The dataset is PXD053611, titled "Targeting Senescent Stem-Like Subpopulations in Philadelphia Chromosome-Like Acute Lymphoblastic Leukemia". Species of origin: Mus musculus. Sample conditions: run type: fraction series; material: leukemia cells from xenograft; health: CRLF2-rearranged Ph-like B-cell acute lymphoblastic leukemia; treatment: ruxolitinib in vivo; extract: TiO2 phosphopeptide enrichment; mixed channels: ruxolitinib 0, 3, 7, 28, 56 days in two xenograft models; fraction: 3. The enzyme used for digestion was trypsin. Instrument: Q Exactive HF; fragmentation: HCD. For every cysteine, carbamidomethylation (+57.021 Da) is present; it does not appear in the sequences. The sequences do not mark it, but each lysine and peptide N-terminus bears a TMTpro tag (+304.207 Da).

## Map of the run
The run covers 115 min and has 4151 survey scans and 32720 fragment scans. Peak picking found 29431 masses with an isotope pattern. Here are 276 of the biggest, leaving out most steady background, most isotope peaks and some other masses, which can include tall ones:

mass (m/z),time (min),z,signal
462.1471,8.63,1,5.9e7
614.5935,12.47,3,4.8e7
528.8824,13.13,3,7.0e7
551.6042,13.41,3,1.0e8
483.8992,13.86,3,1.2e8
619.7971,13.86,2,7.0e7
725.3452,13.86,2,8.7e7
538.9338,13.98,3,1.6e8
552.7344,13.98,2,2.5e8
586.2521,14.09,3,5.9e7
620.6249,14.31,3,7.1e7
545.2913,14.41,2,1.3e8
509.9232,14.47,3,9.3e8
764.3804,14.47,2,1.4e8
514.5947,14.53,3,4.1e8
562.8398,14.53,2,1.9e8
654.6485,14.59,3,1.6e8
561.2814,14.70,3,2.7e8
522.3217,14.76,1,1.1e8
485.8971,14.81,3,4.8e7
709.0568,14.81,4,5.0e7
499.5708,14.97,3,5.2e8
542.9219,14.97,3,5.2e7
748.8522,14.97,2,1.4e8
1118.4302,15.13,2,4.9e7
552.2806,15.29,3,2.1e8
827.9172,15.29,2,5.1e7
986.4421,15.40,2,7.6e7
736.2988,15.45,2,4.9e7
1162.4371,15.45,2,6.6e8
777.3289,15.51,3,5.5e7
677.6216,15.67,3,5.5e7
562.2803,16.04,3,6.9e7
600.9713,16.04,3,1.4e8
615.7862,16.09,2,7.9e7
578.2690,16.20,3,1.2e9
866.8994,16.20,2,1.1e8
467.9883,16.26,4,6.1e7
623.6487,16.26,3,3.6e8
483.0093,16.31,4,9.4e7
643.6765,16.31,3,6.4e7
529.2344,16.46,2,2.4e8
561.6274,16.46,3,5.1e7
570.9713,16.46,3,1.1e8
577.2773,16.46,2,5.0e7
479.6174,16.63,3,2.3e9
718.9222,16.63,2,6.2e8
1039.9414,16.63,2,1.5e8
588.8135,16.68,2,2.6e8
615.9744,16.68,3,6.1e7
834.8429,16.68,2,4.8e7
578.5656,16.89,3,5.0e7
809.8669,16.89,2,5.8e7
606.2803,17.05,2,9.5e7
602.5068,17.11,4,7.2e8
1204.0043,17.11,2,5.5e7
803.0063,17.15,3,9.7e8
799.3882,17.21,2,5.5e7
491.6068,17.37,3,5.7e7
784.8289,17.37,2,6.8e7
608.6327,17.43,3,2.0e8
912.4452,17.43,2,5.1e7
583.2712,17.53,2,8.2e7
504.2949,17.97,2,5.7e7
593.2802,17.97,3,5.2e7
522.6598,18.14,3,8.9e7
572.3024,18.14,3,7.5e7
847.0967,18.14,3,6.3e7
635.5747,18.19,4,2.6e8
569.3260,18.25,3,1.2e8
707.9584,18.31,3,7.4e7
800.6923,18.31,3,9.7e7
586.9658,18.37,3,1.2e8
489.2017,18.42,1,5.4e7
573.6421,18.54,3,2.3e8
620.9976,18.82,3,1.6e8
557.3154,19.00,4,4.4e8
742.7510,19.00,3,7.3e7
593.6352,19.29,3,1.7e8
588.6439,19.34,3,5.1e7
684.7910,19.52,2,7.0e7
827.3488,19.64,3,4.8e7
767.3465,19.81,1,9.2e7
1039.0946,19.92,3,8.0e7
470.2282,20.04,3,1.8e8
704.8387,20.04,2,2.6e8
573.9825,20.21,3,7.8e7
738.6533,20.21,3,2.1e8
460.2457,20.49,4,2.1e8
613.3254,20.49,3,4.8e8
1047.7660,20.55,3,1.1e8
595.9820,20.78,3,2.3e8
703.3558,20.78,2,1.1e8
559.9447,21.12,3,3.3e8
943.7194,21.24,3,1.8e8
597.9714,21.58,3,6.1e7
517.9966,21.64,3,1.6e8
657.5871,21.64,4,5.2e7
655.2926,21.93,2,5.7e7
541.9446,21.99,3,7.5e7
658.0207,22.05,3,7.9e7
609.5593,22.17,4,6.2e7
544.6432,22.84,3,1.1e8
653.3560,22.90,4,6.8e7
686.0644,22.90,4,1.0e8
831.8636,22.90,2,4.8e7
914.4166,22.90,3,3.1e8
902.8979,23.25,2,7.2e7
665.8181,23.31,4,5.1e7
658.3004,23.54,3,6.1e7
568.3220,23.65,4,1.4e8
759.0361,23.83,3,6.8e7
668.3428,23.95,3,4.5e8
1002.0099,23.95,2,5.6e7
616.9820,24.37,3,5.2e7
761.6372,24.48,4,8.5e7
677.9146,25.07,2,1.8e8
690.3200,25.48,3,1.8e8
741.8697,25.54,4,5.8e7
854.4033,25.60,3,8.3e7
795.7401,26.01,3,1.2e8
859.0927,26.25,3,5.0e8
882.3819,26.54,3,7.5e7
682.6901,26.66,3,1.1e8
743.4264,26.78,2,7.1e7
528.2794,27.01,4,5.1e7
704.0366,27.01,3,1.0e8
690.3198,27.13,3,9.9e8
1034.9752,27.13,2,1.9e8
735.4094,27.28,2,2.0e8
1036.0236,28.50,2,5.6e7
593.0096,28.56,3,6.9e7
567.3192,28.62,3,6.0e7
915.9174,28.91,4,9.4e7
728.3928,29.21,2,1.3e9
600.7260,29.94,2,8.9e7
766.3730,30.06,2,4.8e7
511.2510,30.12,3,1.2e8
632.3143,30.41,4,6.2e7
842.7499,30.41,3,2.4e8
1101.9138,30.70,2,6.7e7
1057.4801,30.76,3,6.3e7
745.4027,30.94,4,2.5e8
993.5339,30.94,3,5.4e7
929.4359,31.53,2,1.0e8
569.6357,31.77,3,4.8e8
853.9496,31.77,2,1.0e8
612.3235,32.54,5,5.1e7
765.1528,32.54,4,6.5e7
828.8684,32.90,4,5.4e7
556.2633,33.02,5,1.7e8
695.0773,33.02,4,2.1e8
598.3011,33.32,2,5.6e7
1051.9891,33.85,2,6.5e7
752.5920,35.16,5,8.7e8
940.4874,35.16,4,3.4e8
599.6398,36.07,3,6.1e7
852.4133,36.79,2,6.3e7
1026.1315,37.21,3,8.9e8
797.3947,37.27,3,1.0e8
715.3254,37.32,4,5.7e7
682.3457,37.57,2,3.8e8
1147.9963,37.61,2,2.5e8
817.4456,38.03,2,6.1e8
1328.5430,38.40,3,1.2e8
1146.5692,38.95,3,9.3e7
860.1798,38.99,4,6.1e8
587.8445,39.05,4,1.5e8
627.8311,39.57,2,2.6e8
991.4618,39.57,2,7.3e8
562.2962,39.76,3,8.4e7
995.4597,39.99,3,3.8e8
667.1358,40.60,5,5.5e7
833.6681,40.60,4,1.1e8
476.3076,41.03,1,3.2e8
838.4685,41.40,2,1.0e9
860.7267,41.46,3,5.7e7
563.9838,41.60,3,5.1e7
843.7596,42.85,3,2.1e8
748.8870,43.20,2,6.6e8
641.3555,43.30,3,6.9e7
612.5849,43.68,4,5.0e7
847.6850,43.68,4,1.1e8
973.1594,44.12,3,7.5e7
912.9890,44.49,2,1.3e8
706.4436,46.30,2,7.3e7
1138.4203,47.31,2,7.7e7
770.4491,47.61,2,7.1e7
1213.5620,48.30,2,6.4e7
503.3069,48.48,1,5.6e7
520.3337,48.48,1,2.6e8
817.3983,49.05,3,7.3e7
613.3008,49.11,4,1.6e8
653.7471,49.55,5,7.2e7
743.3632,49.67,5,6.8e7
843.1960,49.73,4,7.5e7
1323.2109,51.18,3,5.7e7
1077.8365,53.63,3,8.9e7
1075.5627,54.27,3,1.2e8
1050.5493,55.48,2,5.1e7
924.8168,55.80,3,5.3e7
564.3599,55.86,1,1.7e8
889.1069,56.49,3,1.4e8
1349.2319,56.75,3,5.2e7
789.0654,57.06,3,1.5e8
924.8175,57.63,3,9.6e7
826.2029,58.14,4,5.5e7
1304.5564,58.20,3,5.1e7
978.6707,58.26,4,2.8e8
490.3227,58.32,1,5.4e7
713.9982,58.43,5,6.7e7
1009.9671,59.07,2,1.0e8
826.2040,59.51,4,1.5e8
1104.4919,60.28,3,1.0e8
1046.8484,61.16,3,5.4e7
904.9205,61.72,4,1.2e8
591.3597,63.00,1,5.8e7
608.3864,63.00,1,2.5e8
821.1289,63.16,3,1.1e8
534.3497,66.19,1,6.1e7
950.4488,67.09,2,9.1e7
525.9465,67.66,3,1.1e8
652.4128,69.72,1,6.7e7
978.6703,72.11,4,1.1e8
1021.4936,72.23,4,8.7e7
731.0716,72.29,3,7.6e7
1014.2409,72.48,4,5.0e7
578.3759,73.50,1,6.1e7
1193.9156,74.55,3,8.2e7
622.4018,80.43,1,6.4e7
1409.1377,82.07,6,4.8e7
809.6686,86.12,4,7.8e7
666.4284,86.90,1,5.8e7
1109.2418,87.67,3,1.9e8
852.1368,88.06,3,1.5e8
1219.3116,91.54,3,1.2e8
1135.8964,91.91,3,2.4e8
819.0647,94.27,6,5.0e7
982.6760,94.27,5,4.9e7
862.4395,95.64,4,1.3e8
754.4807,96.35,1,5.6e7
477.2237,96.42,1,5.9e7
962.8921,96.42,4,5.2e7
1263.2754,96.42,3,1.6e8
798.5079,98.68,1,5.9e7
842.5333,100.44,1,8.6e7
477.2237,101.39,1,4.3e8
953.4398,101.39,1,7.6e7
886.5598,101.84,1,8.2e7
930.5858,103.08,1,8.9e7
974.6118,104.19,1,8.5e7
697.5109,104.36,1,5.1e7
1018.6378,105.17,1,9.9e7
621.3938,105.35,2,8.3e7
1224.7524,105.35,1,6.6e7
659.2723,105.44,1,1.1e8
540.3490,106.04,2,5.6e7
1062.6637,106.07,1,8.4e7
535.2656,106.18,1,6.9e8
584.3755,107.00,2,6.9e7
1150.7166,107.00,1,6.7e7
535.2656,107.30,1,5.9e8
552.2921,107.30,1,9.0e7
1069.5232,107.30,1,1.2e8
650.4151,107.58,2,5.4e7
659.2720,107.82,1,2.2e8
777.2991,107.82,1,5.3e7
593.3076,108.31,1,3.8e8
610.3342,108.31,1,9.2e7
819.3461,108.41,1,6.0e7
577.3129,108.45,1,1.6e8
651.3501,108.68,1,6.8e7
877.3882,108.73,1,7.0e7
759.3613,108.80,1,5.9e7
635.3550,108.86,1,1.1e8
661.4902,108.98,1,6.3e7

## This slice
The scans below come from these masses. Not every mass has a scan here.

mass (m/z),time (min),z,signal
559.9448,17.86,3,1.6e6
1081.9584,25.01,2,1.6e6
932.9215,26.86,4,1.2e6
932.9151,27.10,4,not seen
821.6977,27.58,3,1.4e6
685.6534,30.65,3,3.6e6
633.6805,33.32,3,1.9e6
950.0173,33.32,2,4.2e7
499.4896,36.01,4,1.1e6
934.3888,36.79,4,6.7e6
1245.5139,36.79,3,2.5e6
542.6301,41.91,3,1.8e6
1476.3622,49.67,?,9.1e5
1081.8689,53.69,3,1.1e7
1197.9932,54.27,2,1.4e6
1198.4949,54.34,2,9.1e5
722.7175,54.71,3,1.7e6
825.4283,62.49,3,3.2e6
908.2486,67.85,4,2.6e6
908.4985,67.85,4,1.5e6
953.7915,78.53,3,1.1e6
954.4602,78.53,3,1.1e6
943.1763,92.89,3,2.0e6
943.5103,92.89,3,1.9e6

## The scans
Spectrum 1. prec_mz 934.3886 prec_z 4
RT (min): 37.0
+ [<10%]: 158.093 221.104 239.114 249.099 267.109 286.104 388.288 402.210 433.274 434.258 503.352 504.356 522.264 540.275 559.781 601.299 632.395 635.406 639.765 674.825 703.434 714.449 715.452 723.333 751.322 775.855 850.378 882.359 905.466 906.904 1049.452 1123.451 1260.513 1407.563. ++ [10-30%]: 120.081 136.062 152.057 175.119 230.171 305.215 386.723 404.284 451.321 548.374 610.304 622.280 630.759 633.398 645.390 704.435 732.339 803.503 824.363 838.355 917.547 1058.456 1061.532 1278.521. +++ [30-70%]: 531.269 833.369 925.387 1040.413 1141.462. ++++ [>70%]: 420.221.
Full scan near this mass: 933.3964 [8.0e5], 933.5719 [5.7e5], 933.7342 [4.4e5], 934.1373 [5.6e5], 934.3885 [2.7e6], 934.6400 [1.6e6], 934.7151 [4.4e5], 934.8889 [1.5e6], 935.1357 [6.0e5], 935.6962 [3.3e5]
Fragment matches: imm F (120.081), y1-NH3+ (158.093), y1+ (175.119), HT-H2O internal (221.104), HT internal (239.114), EH-H2O internal (249.099), EH internal (267.109), intact tag (305.215), b5-H3PO4++ (386.723), y4-H2O+ (402.210), y4+ (420.221), b8-H3PO4++ (531.269), b9-H3PO4++ (559.781), b10-H3PO4++ (610.304), y6+ (622.280), y12-H2O++ (630.759), y12++ (639.765), b11-H3PO4++ (674.825), b12-H3PO4++ (732.339), y7+ (751.322), b13-H3PO4++ (775.855), b14-H3PO4++ (833.369), y8+ (838.355), b14++ (882.359), b15-H3PO4++ (906.904), y9+ (925.387), y10+ (1040.413), b18-H3PO4++ (1058.456), b8-H3PO4+ (1061.532), y11-H2O+ (1123.451), y11+ (1141.462), y12-H2O+ (1260.513), y12+ (1278.521), y13+ (1407.563)
Possible peptides:
#1 RNAGS[Phospho]SSDGTEDSDFSTDLEHTDSSESDGTSR with an M+1 precursor (confidence 0.90)
#2 RNAGSS[Phospho]SDGTEDSDFSTDLEHTDSSESDGTSR with an M+1 precursor (confidence 0.05)
Same sequence; the site is what is uncertain.

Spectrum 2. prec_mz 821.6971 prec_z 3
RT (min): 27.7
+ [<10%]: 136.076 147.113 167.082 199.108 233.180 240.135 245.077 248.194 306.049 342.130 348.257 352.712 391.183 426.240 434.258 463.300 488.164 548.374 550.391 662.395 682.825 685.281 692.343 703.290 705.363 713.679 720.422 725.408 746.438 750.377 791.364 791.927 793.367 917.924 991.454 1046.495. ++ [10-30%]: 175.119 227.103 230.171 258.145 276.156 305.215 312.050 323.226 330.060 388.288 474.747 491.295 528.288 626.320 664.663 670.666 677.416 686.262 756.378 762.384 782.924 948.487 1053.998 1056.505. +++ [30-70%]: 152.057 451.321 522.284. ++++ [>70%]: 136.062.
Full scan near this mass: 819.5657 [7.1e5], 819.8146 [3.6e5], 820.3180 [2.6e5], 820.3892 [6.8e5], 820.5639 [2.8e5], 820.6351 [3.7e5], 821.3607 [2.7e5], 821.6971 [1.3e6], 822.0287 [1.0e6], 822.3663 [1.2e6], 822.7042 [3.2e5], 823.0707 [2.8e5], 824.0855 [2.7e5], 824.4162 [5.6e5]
Fragment matches: none
Possible peptides: no peptide assigned

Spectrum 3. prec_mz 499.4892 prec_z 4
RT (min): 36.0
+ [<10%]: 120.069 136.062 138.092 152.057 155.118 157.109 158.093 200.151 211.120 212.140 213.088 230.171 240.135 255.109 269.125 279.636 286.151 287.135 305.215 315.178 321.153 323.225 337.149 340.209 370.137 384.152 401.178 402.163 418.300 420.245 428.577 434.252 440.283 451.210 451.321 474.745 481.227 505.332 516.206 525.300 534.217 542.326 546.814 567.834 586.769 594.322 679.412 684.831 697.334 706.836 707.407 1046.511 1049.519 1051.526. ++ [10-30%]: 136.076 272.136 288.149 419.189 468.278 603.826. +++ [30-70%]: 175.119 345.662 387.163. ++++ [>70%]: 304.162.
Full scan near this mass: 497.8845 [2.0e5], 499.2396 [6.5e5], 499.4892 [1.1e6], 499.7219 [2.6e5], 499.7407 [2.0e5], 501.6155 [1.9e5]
Fragment matches: imm Y (136.076), y1-H2O+ (157.109), y1-NH3+ (158.093), y1+ (175.119), DR internal (272.136), y4-NH3++ (279.636), y2-H2O+ (286.151), y2-NH3+ (287.135), y4++ (288.149), y2+ (304.162), intact tag (305.215), y7+++ (321.153), y5-NH3++ (337.149), y5++ (345.662), DRD internal (387.163), y3-H2O+ (401.178), y3-NH3+ (402.163), y3+ (419.189), a1+ (440.283), b1+ (468.278), precursor-H3PO4++++ (474.745), y7++ (481.227), DRDE internal (516.206), b2+ (525.300), y9-NH3++ (586.769), b3-H3PO4+ (594.322), b8-H3PO4++ (603.826), b4-H3PO4+ (707.407)
Possible peptides:
#1 YGS[Phospho]IIDRDDRDER with an M+1 precursor (confidence 0.99)

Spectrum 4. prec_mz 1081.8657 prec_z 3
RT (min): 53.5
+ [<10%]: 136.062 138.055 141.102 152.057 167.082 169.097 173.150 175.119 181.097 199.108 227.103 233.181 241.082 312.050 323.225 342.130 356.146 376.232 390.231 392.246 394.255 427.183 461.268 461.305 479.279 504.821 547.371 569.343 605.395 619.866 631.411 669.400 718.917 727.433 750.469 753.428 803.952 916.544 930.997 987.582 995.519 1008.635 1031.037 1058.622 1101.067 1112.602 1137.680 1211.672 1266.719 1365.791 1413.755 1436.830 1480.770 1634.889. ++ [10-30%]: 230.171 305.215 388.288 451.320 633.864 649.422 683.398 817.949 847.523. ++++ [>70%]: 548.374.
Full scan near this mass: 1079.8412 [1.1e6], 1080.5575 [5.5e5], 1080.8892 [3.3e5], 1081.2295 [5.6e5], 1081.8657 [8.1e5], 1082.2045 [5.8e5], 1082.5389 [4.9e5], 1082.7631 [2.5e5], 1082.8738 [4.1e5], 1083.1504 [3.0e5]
Fragment matches: PT-H2O internal (181.097), PT internal (199.108), EP internal (227.103), intact tag (305.215), EPE internal (356.146), b1+ (392.246), PEEA internal (427.183), y1+ (451.320), b2-H2O+ (461.268), b2+ (479.279), b4++ (504.821), y2+ (548.374), b5++ (569.343), y3-H2O+ (631.411), b6++ (633.864), y3+ (649.422), b7++ (683.398), b8++ (718.917), y4+ (750.469), b9-H3PO4++ (753.428), b10-H3PO4++ (817.949), y5+ (847.523), y6-H3PO4+ (916.544), b12-H3PO4++ (930.997), y7-H3PO4+ (987.582), b13-H3PO4++ (995.519), b4+ (1008.635), b14-H3PO4++ (1031.037), y8-H3PO4+ (1058.622), b5+ (1137.680), b6+ (1266.719), b7+ (1365.791), y11-H3PO4+ (1413.755), b8+ (1436.830), b10-H3PO4+ (1634.889)
Possible peptides:
#1 SSPKEEVAS[Phospho]EPEEAAS[Phospho]PTTPK (confidence 0.99)

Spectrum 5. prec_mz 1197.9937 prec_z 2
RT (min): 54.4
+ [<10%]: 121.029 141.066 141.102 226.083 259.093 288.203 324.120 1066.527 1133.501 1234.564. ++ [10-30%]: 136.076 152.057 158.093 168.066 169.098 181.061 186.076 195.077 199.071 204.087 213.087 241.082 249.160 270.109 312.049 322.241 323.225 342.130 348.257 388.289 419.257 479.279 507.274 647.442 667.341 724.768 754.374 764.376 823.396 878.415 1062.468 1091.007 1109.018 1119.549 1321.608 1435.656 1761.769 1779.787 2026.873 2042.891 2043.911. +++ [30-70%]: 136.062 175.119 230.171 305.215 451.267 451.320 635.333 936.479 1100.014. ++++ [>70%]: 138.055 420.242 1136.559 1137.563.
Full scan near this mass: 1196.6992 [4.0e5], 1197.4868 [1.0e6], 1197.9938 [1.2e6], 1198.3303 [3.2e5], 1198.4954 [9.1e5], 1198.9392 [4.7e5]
Fragment matches: imm Y (136.076), y1-NH3+ (158.093), y1+ (175.119), y2+ (288.203), intact tag (305.215), b1+ (420.242), y3+ (451.267), a2+ (479.279), b2+ (507.274), b3+ (635.333), y5+ (667.341), y6+ (754.374), b4+ (764.376), y7-H3PO4+ (823.396), b5+ (878.415), y8-H3PO4+ (936.479), b7-H3PO4+ (1062.468), b8-H3PO4+ (1133.501), y10-H3PO4+ (1136.559), y10-H3PO4+ isotope (1137.563)
Possible peptides:
#1 DSQENS[Phospho]DAELS[Phospho]SSEYIR with an M+1 precursor (confidence 0.90)
#2 DSQENS[Phospho]DAELSS[Phospho]SEYIR with an M+1 precursor (confidence 0.05)
Same sequence; the site is what is uncertain.

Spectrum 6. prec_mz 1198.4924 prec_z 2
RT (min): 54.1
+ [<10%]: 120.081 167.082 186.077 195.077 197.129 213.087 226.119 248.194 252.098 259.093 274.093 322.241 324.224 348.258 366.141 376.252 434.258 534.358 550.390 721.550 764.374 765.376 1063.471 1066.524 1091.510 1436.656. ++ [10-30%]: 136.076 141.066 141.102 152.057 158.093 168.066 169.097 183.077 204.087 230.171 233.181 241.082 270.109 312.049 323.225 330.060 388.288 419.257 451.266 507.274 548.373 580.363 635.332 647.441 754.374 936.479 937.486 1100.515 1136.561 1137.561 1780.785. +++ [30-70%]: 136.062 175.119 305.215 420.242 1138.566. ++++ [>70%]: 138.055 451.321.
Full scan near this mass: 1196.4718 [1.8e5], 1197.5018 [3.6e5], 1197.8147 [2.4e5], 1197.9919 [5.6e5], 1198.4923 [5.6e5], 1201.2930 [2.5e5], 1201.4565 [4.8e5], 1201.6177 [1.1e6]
Fragment matches: imm Y (136.076), y1-NH3+ (158.093), y1+ (175.119), intact tag (305.215), b1+ (420.242), y3+ (451.266), b2+ (507.274), b3+ (635.332), y6+ (754.374), b4+ (764.374), b4+ isotope (765.376), y8-H3PO4+ (936.479), y8-H3PO4+ isotope (937.486), y10-H3PO4+ (1136.561), y10-H3PO4+ isotope (1137.561), y10-H3PO4+ 2nd isotope (1138.566)
Possible peptides:
#1 DSQENS[Phospho]DAELS[Phospho]SSEYIR with an M+2 precursor (confidence 0.60)
#2 anything else (confidence 0.40)

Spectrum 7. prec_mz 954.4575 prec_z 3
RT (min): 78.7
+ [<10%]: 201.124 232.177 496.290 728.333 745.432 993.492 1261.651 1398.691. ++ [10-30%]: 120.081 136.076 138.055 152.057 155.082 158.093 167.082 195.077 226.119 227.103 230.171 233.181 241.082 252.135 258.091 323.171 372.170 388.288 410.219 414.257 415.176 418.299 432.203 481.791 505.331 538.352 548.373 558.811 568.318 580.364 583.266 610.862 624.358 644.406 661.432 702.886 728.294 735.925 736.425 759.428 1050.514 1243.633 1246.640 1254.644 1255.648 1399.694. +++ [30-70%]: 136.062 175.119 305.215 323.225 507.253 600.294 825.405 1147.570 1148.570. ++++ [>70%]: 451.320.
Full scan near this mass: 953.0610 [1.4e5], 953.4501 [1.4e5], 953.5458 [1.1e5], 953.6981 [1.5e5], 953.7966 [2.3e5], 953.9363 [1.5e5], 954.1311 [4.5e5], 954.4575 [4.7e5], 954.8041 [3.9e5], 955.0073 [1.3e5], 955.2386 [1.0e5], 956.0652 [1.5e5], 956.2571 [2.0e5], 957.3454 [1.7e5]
Fragment matches: imm Y (136.076), y1-NH3+ (158.093), y1+ (175.119), GPA internal (226.119), PGP internal (252.135), intact tag (305.215), PQP internal (323.171), b5-H3PO4++ (414.257), y3-NH3+ (415.176), b1+ (418.299), y3+ (432.203), b2+ (505.331), y5-NH3+ (583.266), y5+ (600.294), b9-H3PO4++ (624.358), b3-NH3+ (644.406), b3+ (661.432), y7+ (825.405), y9+ (993.492), y10+ (1050.514), y11+ (1147.570), y11+ isotope (1148.570), y12-NH3+ (1243.633)
Possible peptides:
#1 LSRPS[Phospho]YGSISS[Phospho]LPGPAPQPAPCR with an M+2 precursor (confidence 0.45)
#2 LSRPS[Phospho]YGSIS[Phospho]SLPGPAPQPAPCR with an M+2 precursor (confidence 0.45)
#3 anything else (confidence 0.10)
Same sequence; the site is what is uncertain.

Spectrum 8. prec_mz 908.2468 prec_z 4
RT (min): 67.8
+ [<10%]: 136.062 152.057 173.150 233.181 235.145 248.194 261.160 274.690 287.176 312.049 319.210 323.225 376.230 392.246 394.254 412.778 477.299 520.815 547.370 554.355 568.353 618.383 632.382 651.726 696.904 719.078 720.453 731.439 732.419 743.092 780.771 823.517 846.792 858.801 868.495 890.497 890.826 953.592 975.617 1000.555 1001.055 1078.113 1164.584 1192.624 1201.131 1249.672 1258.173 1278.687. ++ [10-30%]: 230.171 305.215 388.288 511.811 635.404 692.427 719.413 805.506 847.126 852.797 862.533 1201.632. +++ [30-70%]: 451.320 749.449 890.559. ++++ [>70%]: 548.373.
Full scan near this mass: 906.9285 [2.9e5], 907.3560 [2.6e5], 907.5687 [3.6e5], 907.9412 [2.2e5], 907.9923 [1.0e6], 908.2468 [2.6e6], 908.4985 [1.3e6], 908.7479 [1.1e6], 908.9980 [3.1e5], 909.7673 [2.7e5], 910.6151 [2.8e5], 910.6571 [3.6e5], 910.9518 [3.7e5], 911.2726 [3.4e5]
Fragment matches: y2++ (274.690), intact tag (305.215), b1+ (392.246), b2++ (412.778), y1+ (451.320), b3++ (477.299), b4-H3PO4++ (511.811), y2+ (548.373), b5-H3PO4++ (568.353), y3-NH3+ (618.383), b6-H3PO4++ (632.382), y3+ (635.404), y4+ (692.427), b7-H3PO4++ (696.904), y5-H2O+ (731.439), y5-NH3+ (732.419), y5+ (749.449), y6+ (862.533), b3+ (953.592), y7+ (975.617), b12-H3PO4++ (1078.113), b16-H3PO4++ (1278.687)
Possible peptides:
#1 SKES[Phospho]LQEAGKSDANTDLIGGSPK with an M+1 precursor (confidence 0.99)

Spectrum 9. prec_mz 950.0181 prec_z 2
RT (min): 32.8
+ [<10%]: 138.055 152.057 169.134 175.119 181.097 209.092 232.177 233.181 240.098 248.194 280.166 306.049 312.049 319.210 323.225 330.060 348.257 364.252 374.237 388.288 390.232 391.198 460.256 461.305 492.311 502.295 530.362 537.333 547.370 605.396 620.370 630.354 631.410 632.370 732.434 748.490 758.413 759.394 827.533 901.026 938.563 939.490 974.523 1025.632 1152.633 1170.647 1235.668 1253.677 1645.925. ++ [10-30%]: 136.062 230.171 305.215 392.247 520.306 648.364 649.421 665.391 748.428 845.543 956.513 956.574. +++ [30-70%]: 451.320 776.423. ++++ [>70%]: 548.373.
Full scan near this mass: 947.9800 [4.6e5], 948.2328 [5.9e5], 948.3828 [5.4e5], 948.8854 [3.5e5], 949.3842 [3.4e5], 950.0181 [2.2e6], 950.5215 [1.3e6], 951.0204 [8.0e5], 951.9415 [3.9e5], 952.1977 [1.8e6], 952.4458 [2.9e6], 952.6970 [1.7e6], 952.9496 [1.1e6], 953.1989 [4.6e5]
Fragment matches: intact tag (305.215), a1+ (364.252), b1+ (392.247), y1+ (451.320), a2+ (492.311), b2-H2O+ (502.295), b2+ (520.306), y2-H2O+ (530.362), y2+ (548.373), a3+ (620.370), b3-H2O+ (630.354), y3-H2O+ (631.410), b3+ (648.364), y3+ (649.421), a4+ (748.428), y4+ (748.490), b4-H2O+ (758.413), b4-NH3+ (759.394), b4+ (776.423), y5-H2O+ (827.533), y5+ (845.543), precursor-H3PO4++ (901.026), b6-H3PO4+ (956.513), y7-H3PO4+ (1025.632), b8-H3PO4+ (1152.633), b9-H3PO4+ (1253.677)
Possible peptides:
#1 SQQQPT[Phospho]PVTPK (confidence 0.99)

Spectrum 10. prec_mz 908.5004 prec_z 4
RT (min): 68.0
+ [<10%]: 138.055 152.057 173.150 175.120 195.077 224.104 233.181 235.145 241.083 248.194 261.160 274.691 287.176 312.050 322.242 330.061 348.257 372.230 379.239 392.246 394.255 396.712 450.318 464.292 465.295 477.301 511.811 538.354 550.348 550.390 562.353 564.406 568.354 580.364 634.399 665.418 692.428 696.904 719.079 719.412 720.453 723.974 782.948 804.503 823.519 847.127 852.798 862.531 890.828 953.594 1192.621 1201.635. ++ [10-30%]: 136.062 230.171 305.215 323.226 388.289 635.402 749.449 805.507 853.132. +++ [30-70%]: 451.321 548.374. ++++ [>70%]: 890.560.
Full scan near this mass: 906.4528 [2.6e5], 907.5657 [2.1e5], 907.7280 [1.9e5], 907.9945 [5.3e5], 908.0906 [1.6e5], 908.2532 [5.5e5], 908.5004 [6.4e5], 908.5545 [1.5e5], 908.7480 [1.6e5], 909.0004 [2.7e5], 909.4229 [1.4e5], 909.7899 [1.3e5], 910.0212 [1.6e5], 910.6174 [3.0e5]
Fragment matches: y2++ (274.691), intact tag (305.215), b1+ (392.246), y1+ (451.321), b3++ (477.301), b4-H3PO4++ (511.811), y2+ (548.374), b5-H3PO4++ (568.354), y3+ (635.402), y4+ (692.428), b7-H3PO4++ (696.904), y5+ (749.449), y6+ (862.531), b3+ (953.594)
Possible peptides:
#1 SKES[Phospho]LQEAGKSDANTDLIGGSPK with an M+2 precursor (confidence 0.95)

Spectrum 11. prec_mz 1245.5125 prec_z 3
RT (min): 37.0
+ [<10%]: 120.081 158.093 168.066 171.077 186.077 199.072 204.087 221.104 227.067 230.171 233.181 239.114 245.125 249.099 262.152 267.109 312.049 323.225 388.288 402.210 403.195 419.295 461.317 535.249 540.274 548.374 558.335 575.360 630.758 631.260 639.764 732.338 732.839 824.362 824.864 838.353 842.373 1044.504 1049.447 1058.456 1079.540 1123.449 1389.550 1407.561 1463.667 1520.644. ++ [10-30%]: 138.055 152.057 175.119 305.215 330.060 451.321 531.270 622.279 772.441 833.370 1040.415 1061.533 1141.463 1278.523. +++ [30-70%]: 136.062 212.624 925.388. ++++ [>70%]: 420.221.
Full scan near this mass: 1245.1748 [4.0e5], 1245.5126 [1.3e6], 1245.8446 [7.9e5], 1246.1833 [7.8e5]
Fragment matches: imm F (120.081), y1-NH3+ (158.093), y1+ (175.119), HT-H2O internal (221.104), HT internal (239.114), y2-NH3+ (245.125), EH-H2O internal (249.099), y2+ (262.152), EH internal (267.109), intact tag (305.215), y4-H2O+ (402.210), y4-NH3+ (403.195), y4+ (420.221), b1+ (461.317), b8-H3PO4++ (531.270), y5+ (535.249), b2-NH3+ (558.335), b2+ (575.360), y6+ (622.279), y12-H2O++ (630.758), y12-H2O++ isotope (631.260), y12++ (639.764), b12-H3PO4++ (732.338), b12-H3PO4++ isotope (732.839), b5-H3PO4+ (772.441), b14-H3PO4++ (833.370), y8+ (838.353), y9+ (925.388), y10+ (1040.415), b18-H3PO4++ (1058.456), b8-H3PO4+ (1061.533), y11-H2O+ (1123.449), y11+ (1141.463), y12+ (1278.523), y13-H2O+ (1389.550), y13+ (1407.561), b12-H3PO4+ (1463.667), y14+ (1520.644)
Possible peptides:
#1 RNAGS[Phospho]SSDGTEDSDFSTDLEHTDSSESDGTSR with an M+1 precursor (confidence 0.35)
#2 RNAGSSSDGT[Phospho]EDSDFSTDLEHTDSSESDGTSR with an M+1 precursor (confidence 0.25)
#3 RNAGSS[Phospho]SDGTEDSDFSTDLEHTDSSESDGTSR with an M+1 precursor (confidence 0.20)
#4 RNAGSSS[Phospho]DGTEDSDFSTDLEHTDSSESDGTSR with an M+1 precursor (confidence 0.15)
Same sequence; the site is what is uncertain.

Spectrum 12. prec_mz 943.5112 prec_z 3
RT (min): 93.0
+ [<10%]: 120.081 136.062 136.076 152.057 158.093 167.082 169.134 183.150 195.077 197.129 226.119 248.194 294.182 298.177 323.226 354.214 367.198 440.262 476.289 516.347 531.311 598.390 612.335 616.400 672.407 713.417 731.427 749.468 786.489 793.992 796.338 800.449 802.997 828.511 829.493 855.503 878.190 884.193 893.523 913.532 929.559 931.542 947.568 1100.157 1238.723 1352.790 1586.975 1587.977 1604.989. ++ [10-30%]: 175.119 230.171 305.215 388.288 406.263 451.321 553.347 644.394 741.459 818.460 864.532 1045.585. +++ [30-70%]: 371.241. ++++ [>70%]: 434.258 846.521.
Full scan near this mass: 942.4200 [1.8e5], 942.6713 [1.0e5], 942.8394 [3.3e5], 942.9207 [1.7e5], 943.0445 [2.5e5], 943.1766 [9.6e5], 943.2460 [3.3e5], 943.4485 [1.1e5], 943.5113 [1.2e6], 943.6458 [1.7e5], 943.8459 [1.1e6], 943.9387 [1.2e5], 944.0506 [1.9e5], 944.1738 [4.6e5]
Fragment matches: y1-NH3+ (158.093), PV-CO internal (169.134), y1+ (175.119), PV internal (197.129), PQ internal (226.119), PPV internal (294.182), PLS internal (298.177), intact tag (305.215), y3-NH3+ (354.214), y3+ (371.241), a1+ (406.263), b1+ (434.258), y4-H3PO4+ (440.262), b2+ (531.311), y5-H3PO4+ (553.347), PLSSIN internal (612.335), a3+ (616.400), b3+ (644.394), b4-H2O+ (713.417), b4+ (731.427), y7-H3PO4+ (749.468), b5-H2O+ (800.449), b5+ (818.460), y8-H3PO4+ (846.521), b11-H3PO4++ (893.523), b6-H2O+ (913.532), b6+ (931.542), b7+ (1045.585)
Possible peptides:
#1 EPLSSINPQKT[Phospho]PPVLS[Phospho]PVR with an M+1 precursor (confidence 0.98)

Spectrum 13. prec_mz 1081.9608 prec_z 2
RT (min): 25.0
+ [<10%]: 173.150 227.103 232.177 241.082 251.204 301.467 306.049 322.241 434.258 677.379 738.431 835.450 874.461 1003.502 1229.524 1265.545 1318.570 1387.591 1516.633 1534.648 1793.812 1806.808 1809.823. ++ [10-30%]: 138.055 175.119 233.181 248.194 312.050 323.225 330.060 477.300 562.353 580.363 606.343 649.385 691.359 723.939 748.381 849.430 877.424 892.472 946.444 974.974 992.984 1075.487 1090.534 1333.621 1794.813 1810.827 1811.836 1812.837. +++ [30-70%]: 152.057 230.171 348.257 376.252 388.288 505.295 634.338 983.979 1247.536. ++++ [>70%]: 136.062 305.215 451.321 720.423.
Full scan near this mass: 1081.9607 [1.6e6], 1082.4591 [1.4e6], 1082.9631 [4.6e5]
Fragment matches: intact tag (305.215), a1+ (348.257), b1+ (376.252), y1+ (451.321), a2+ (477.300), b2+ (505.295), y2-H2O+ (562.353), y2+ (580.363), a3+ (606.343), b3+ (634.338), y3-H3PO4+ (649.385), b4+ (691.359), y4-H3PO4+ (720.423), b5+ (748.381), y5-H3PO4+ (835.450), a6+ (849.430), b6+ (877.424), y6-H3PO4+ (892.472), b7-H3PO4+ (946.444), b8-H3PO4+ (1075.487), b10-H3PO4+ (1247.536), b11-H3PO4+ (1318.570)
Possible peptides:
#1 AEEGGES[Phospho]EGDAS[Phospho]EK (confidence 0.99)

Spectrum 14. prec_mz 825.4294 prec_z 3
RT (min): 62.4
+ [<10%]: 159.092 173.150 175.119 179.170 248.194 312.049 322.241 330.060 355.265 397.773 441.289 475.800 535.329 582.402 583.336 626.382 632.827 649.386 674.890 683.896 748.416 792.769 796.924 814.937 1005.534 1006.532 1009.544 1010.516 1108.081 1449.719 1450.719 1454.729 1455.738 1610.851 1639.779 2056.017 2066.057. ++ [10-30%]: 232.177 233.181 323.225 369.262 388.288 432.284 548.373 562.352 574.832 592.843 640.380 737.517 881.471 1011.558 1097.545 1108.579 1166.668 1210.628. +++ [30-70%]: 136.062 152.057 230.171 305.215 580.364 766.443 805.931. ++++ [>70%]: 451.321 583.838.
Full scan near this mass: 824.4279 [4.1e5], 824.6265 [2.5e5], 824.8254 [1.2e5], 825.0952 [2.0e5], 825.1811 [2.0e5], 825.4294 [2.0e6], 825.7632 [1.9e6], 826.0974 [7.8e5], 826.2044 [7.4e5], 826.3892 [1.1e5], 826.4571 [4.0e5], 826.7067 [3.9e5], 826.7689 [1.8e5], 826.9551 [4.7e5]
Fragment matches: imm W (159.092), intact tag (305.215), b1++ (369.262), b2++ (397.773), b3-H3PO4++ (432.284), y1+ (451.321), b4-H3PO4++ (475.800), y2-H2O+ (562.352), y2+ (580.364), b6-H3PO4++ (583.838), b6++ (632.827), b7-H3PO4++ (640.380), b8-H3PO4++ (683.896), b1+ (737.517), y3+ (766.443), precursor-H3PO4+++ (792.769), b10-H3PO4++ (805.931), y4+ (881.471), y5+ (1010.516), y6+ (1097.545), b6-H3PO4+ (1166.668), y7+ (1210.628), b10-H3PO4+ (1610.851), y12-H3PO4+ (1639.779)
Possible peptides:
#1 KGS[Phospho]STDISEDWEK (confidence 0.65)
#2 KGSS[Phospho]TDISEDWEK (confidence 0.30)
Same sequence; the site is what is uncertain.

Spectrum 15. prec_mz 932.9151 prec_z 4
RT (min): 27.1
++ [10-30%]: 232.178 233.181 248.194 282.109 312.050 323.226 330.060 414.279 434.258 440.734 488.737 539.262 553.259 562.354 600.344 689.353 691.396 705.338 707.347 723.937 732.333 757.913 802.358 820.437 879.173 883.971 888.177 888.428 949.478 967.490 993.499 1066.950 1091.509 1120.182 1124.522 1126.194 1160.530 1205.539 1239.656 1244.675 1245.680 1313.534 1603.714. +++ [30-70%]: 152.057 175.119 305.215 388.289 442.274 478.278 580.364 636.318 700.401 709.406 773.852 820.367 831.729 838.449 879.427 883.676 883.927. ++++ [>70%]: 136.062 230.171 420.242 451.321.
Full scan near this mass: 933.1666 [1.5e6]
Fragment matches: intact tag (305.215), b1+ (420.242), y1+ (451.321), b6-H3PO4++ (488.737), b7-H3PO4++ (553.259), y2-H2O+ (562.354), y2+ (580.364), b3+ (636.318), y3-H2O+ (691.396), y6++ (700.401), b4-H3PO4+ (705.338), y3+ (709.406), b11-H3PO4++ (732.333), y7++ (757.913), b5-H3PO4+ (820.367), y4-H2O+ (820.437), y4+ (838.449), y5-H2O+ (949.478), y5+ (967.490), y12++ (993.499), b9-H2O+ (1313.534)
Possible peptides:
#1 DTDS[Phospho]DREAGTET[Phospho]GGENNDKEEEEK with an M+1 precursor (confidence 0.80)
#2 DTDS[Phospho]DREAGT[Phospho]ETGGENNDKEEEEK with an M+1 precursor (confidence 0.15)
Same sequence; the site is what is uncertain.

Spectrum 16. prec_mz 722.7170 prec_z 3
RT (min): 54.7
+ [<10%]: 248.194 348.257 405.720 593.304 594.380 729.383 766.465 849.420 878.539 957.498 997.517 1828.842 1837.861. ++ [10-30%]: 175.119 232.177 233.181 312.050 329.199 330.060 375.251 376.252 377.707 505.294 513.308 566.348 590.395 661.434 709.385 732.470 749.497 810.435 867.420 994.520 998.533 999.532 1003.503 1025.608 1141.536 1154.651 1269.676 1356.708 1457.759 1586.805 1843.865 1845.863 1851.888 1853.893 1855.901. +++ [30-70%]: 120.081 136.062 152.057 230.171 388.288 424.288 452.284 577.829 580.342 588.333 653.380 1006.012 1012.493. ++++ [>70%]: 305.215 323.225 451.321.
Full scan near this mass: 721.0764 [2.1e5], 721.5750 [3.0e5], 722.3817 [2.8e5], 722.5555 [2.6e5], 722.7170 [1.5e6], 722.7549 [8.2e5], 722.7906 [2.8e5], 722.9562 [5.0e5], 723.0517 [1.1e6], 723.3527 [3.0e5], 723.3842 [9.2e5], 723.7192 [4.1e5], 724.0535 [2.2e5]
Fragment matches: imm F (120.081), intact tag (305.215), y4++ (375.251), a1+ (424.288), y1+ (451.321), b1+ (452.284), y6++ (513.308), y7++ (577.829), b2+ (580.342), y2-NH3+ (590.395), y3-NH3+ (661.434), b3+ (709.385), y10++ (729.383), y4-NH3+ (732.470), y4+ (749.497), b4+ (810.435), y5+ (878.539), b6+ (1012.493), y6+ (1025.608), b7+ (1141.536), y7+ (1154.651), y8+ (1269.676), y9+ (1356.708), y10+ (1457.759), y11+ (1586.805)
Possible peptides:
#1 FQETSDEFEAARK (confidence 0.99)

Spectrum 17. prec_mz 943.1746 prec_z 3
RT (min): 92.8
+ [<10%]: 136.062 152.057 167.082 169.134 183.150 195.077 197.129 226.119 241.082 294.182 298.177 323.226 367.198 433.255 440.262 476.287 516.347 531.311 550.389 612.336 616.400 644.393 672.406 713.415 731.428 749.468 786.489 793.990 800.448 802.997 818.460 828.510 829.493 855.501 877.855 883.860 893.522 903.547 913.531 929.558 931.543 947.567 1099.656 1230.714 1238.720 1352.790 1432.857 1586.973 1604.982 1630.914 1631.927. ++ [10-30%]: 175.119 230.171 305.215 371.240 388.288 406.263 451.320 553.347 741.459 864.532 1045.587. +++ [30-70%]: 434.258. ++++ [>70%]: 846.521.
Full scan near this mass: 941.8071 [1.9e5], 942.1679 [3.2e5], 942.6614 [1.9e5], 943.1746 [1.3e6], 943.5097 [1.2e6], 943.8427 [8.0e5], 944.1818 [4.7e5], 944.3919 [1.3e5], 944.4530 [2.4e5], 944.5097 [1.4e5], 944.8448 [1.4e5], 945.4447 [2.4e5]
Fragment matches: PV-CO internal (169.134), y1+ (175.119), PV internal (197.129), PQ internal (226.119), PPV internal (294.182), PLS internal (298.177), intact tag (305.215), y3+ (371.240), a1+ (406.263), b1+ (434.258), y4-H3PO4+ (440.262), b2+ (531.311), y5-H3PO4+ (553.347), PLSSIN internal (612.336), a3+ (616.400), b3+ (644.393), b4-H2O+ (713.415), b4+ (731.428), y7-H3PO4+ (749.468), b5-H2O+ (800.448), b5+ (818.460), y8-H3PO4+ (846.521), b11-H3PO4++ (893.522), a6+ (903.547), b6-H2O+ (913.531), b6+ (931.543), b7+ (1045.587)
Possible peptides:
#1 EPLSSINPQKT[Phospho]PPVLS[Phospho]PVR (confidence 0.95)

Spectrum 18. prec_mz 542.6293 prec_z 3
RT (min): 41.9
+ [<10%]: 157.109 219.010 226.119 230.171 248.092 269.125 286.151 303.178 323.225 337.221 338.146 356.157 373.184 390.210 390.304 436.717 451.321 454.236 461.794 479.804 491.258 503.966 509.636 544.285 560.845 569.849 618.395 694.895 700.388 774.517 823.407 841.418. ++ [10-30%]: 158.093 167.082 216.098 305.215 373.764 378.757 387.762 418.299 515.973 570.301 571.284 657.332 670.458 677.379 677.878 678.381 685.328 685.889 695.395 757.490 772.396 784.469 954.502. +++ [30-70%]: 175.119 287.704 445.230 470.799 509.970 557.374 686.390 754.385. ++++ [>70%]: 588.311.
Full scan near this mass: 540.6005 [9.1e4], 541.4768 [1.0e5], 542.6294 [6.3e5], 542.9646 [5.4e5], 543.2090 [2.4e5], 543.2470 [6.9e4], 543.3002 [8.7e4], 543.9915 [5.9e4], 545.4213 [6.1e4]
Fragment matches: y1-H2O+ (157.109), y1-NH3+ (158.093), y1+ (175.119), SQ internal (216.098), y2-NH3+ (286.151), b2++ (287.704), y2+ (303.178), intact tag (305.215), y3-NH3+ (373.184), b4-H2O++ (378.757), b4++ (387.762), y3+ (390.210), a1+ (390.304), b1+ (418.299), b6-H3PO4++ (470.799), y4+ (491.258), precursor-H3PO4+++ (509.970), b2-NH3+ (557.374), b8-H3PO4++ (569.849), y5-H2O+ (570.301), y5-NH3+ (571.284), y5+ (588.311), y6-H3PO4+ (657.332), b3-NH3+ (670.458), y7-H3PO4+ (754.385), b4-NH3+ (757.490), b4+ (774.517), y8-H3PO4+ (841.418), y9-H3PO4+ (954.502)
Possible peptides:
#1 LRLSPS[Phospho]PTSQR (confidence 0.99)

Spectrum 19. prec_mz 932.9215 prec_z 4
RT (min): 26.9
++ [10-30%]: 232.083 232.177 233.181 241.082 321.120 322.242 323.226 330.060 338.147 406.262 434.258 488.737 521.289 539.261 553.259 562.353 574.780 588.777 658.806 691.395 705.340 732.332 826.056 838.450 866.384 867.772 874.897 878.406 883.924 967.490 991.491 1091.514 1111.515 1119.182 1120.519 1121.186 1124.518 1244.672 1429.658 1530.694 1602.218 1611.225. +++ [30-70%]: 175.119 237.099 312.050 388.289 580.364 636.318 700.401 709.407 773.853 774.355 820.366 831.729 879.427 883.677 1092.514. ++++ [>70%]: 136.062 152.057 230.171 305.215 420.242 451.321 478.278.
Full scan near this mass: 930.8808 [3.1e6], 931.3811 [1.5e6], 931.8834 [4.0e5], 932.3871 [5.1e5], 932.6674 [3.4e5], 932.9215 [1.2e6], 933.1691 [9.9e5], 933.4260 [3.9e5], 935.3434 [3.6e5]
Fragment matches: intact tag (305.215), b1+ (420.242), y1+ (451.321), b6-H3PO4++ (488.737), b2+ (521.289), b7-H3PO4++ (553.259), y2-H2O+ (562.353), y2+ (580.364), b8-H3PO4++ (588.777), b3+ (636.318), y3-H2O+ (691.395), y6++ (700.401), b4-H3PO4+ (705.340), y3+ (709.407), b11-H3PO4++ (732.332), b5-H3PO4+ (820.366), y4+ (838.450), y5+ (967.490)
Possible peptides:
#1 DTDS[Phospho]DREAGTET[Phospho]GGENNDKEEEEK with an M+1 precursor (confidence 0.75)
#2 DTDS[Phospho]DREAGT[Phospho]ETGGENNDKEEEEK with an M+1 precursor (confidence 0.10)
Same sequence; the site is what is uncertain.

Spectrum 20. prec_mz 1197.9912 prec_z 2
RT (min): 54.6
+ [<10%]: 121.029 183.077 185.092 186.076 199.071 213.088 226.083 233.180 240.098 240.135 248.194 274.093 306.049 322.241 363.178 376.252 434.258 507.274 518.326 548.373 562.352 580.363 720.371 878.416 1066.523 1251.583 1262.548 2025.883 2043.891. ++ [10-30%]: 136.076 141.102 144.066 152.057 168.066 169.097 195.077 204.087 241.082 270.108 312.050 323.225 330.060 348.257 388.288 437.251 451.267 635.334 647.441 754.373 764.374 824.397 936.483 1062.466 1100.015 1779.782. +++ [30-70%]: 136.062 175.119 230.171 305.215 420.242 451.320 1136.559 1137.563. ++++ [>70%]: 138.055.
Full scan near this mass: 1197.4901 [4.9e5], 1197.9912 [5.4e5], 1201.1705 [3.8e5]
Fragment matches: imm Y (136.076), y1+ (175.119), intact tag (305.215), b1+ (420.242), y3+ (451.267), b2+ (507.274), b3+ (635.334), y6+ (754.373), b4+ (764.374), b5+ (878.416), y8-H3PO4+ (936.483), b7-H3PO4+ (1062.466), y10-H3PO4+ (1136.559), y10-H3PO4+ isotope (1137.563), y11-H3PO4+ (1251.583), b9-H3PO4+ (1262.548)
Possible peptides:
#1 DSQENS[Phospho]DAELS[Phospho]SSEYIR with an M+1 precursor (confidence 0.95)

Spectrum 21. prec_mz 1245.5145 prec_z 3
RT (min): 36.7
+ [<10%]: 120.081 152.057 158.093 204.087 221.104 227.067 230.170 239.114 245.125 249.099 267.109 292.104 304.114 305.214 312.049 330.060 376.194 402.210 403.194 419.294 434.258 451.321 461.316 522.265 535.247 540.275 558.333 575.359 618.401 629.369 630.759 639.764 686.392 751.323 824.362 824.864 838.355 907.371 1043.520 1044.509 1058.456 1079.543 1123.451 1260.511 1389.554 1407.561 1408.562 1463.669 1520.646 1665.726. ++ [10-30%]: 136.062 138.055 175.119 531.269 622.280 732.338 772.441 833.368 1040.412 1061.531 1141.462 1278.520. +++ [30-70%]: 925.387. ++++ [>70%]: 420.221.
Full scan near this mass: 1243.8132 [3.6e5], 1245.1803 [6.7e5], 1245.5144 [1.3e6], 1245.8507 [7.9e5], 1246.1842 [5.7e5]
Fragment matches: imm F (120.081), y1-NH3+ (158.093), y1+ (175.119), HT-H2O internal (221.104), HT internal (239.114), y2-NH3+ (245.125), EH-H2O internal (249.099), EH internal (267.109), STD internal (304.114), intact tag (305.214), y4-H2O+ (402.210), y4-NH3+ (403.194), y4+ (420.221), b1+ (461.316), b8-H2O++ (531.269), y5+ (535.247), b8++ (540.275), b2-NH3+ (558.333), b2+ (575.359), a3+ (618.401), y6+ (622.280), b3-NH3+ (629.369), y12-H2O++ (630.759), y12++ (639.764), b4-NH3+ (686.392), b12-H3PO4++ (732.338), y7+ (751.323), b5-H2O+ (772.441), b14-H3PO4++ (833.368), y8+ (838.355), y9-H2O+ (907.371), y9+ (925.387), y10+ (1040.412), b18-H3PO4++ (1058.456), b8-H2O+ (1061.531), b8+ (1079.543), y11-H2O+ (1123.451), y11+ (1141.462), y12-H2O+ (1260.511), y12+ (1278.520), y13-H2O+ (1389.554), y13+ (1407.561), y13+ isotope (1408.562), b12-H3PO4+ (1463.669), y14+ (1520.646), b14-H3PO4+ (1665.726)
Possible peptides:
#1 RNAGSSSDGT[Phospho]EDSDFSTDLEHTDSSESDGTSR with an M+1 precursor (confidence 0.40)
#2 RNAGS[Phospho]SSDGTEDSDFSTDLEHTDSSESDGTSR with an M+1 precursor (confidence 0.30)
#3 RNAGSSS[Phospho]DGTEDSDFSTDLEHTDSSESDGTSR with an M+1 precursor (confidence 0.15)
#4 RNAGSS[Phospho]SDGTEDSDFSTDLEHTDSSESDGTSR with an M+1 precursor (confidence 0.15)
Same sequence; the site is what is uncertain.

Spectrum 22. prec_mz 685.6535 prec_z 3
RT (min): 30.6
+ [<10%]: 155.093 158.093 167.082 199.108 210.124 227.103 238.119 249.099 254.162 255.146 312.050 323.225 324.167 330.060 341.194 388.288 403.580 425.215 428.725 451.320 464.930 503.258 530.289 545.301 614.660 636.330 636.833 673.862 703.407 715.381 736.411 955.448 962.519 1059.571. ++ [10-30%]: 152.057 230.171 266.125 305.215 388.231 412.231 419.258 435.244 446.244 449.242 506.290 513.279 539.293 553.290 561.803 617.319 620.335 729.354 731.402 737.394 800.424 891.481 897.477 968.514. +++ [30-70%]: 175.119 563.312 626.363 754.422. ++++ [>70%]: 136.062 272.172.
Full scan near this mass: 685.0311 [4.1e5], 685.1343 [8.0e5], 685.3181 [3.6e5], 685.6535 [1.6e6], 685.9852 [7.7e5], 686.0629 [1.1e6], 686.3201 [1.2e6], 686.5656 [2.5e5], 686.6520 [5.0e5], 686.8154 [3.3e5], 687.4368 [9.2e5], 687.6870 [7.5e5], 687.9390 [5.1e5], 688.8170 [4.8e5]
Fragment matches: y1-NH3+ (158.093), y1+ (175.119), y2-H2O+ (254.162), y2-NH3+ (255.146), HQ internal (266.125), y2+ (272.172), intact tag (305.215), y3-H3PO4+ (341.194), y4-H3PO4+ (412.231), b1+ (419.258), y8-H3PO4++ (446.244), b2+ (506.290), y5-H3PO4+ (513.279), y10-H3PO4++ (530.289), b3-H2O+ (545.301), b9-H3PO4++ (553.290), b3+ (563.312), b10-H3PO4++ (617.319), y6-H3PO4+ (626.363), b11-H3PO4++ (673.862), a5+ (703.407), b5+ (731.402), y7-H3PO4+ (754.422), b6-H3PO4+ (800.424), y8-H3PO4+ (891.481), b7-H3PO4+ (897.477), y9-H3PO4+ (962.519), b8-H3PO4+ (968.514), y10-H3PO4+ (1059.571)
Possible peptides:
#1 NSGPAS[Phospho]PAHQLTAS[Phospho]PR (confidence 0.99)

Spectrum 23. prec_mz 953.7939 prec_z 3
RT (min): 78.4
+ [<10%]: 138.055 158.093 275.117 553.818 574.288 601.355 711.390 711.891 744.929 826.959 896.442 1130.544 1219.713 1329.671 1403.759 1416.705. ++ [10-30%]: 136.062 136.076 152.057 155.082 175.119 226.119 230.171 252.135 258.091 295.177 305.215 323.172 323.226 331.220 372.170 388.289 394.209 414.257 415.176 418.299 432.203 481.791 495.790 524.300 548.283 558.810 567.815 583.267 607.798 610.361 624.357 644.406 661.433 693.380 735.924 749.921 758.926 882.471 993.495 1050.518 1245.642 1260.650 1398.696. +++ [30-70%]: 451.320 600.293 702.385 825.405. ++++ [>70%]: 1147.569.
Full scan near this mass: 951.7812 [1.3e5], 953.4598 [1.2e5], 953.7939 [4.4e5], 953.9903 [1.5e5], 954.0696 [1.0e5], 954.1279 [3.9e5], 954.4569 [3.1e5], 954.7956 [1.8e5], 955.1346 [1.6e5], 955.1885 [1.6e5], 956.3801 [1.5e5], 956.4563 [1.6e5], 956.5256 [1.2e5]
Fragment matches: imm Y (136.076), PG internal (155.082), y1-NH3+ (158.093), y1+ (175.119), PQ internal (226.119), PGP internal (252.135), PC internal (258.091), intact tag (305.215), PQP internal (323.172), b3++ (331.220), PAPQ internal (394.209), b5-H3PO4++ (414.257), y3-NH3+ (415.176), b1+ (418.299), y3+ (432.203), b6-H3PO4++ (495.790), b7-H3PO4++ (524.300), PGPAPQ internal (548.283), b8-H3PO4++ (567.815), y11++ (574.288), y5-NH3+ (583.267), y5+ (600.293), b8-H2O++ (607.798), b9-H3PO4++ (624.357), b3-NH3+ (644.406), b3+ (661.433), y7+ (825.405), y8+ (896.442), y9+ (993.495), y10+ (1050.518), b18++ (1130.544), y11+ (1147.569), y12+ (1260.650), y13-H3PO4+ (1329.671), y14-H3PO4+ (1416.705)
Possible peptides:
#1 LSRPS[Phospho]YGSISS[Phospho]LPGPAPQPAPCR (confidence 0.85)
#2 LSRPS[Phospho]YGSIS[Phospho]SLPGPAPQPAPCR (confidence 0.15)
Same sequence; the site is what is uncertain.

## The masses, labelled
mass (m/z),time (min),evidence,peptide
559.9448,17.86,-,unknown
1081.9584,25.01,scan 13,AEEGGES[Phospho]EGDAS[Phospho]EK
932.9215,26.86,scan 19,DTDS[Phospho]DREAGTET[Phospho]GGENNDKEEEEK with an M+1 precursor (site uncertain)
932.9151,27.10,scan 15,DTDS[Phospho]DREAGTET[Phospho]GGENNDKEEEEK with an M+1 precursor (site uncertain)
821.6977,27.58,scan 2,unknown
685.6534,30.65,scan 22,NSGPAS[Phospho]PAHQLTAS[Phospho]PR
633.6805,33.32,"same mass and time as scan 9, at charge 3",SQQQPT[Phospho]PVTPK
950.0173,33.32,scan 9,SQQQPT[Phospho]PVTPK
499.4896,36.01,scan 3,YGS[Phospho]IIDRDDRDER with an M+1 precursor
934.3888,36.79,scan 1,RNAGS[Phospho]SSDGTEDSDFSTDLEHTDSSESDGTSR with an M+1 precursor (site uncertain)
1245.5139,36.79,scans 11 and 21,RNAGSSSDGT[Phospho]EDSDFSTDLEHTDSSESDGTSR with an M+1 precursor (site uncertain)
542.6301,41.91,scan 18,LRLSPS[Phospho]PTSQR
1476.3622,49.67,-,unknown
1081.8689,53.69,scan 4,SSPKEEVAS[Phospho]EPEEAAS[Phospho]PTTPK
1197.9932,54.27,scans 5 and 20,DSQENS[Phospho]DAELS[Phospho]SSEYIR with an M+1 precursor
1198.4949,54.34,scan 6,DSQENS[Phospho]DAELS[Phospho]SSEYIR with an M+2 precursor (uncertain)
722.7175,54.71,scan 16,FQETSDEFEAARK
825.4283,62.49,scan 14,KGS[Phospho]STDISEDWEK (site uncertain)
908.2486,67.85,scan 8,SKES[Phospho]LQEAGKSDANTDLIGGSPK with an M+1 precursor
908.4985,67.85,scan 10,SKES[Phospho]LQEAGKSDANTDLIGGSPK with an M+2 precursor
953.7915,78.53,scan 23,LSRPS[Phospho]YGSISS[Phospho]LPGPAPQPAPCR (site uncertain)
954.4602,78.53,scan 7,LSRPS[Phospho]YGSISS[Phospho]LPGPAPQPAPCR with an M+2 precursor (site uncertain)
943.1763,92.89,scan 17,EPLSSINPQKT[Phospho]PPVLS[Phospho]PVR
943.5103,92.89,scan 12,EPLSSINPQKT[Phospho]PPVLS[Phospho]PVR with an M+1 precursor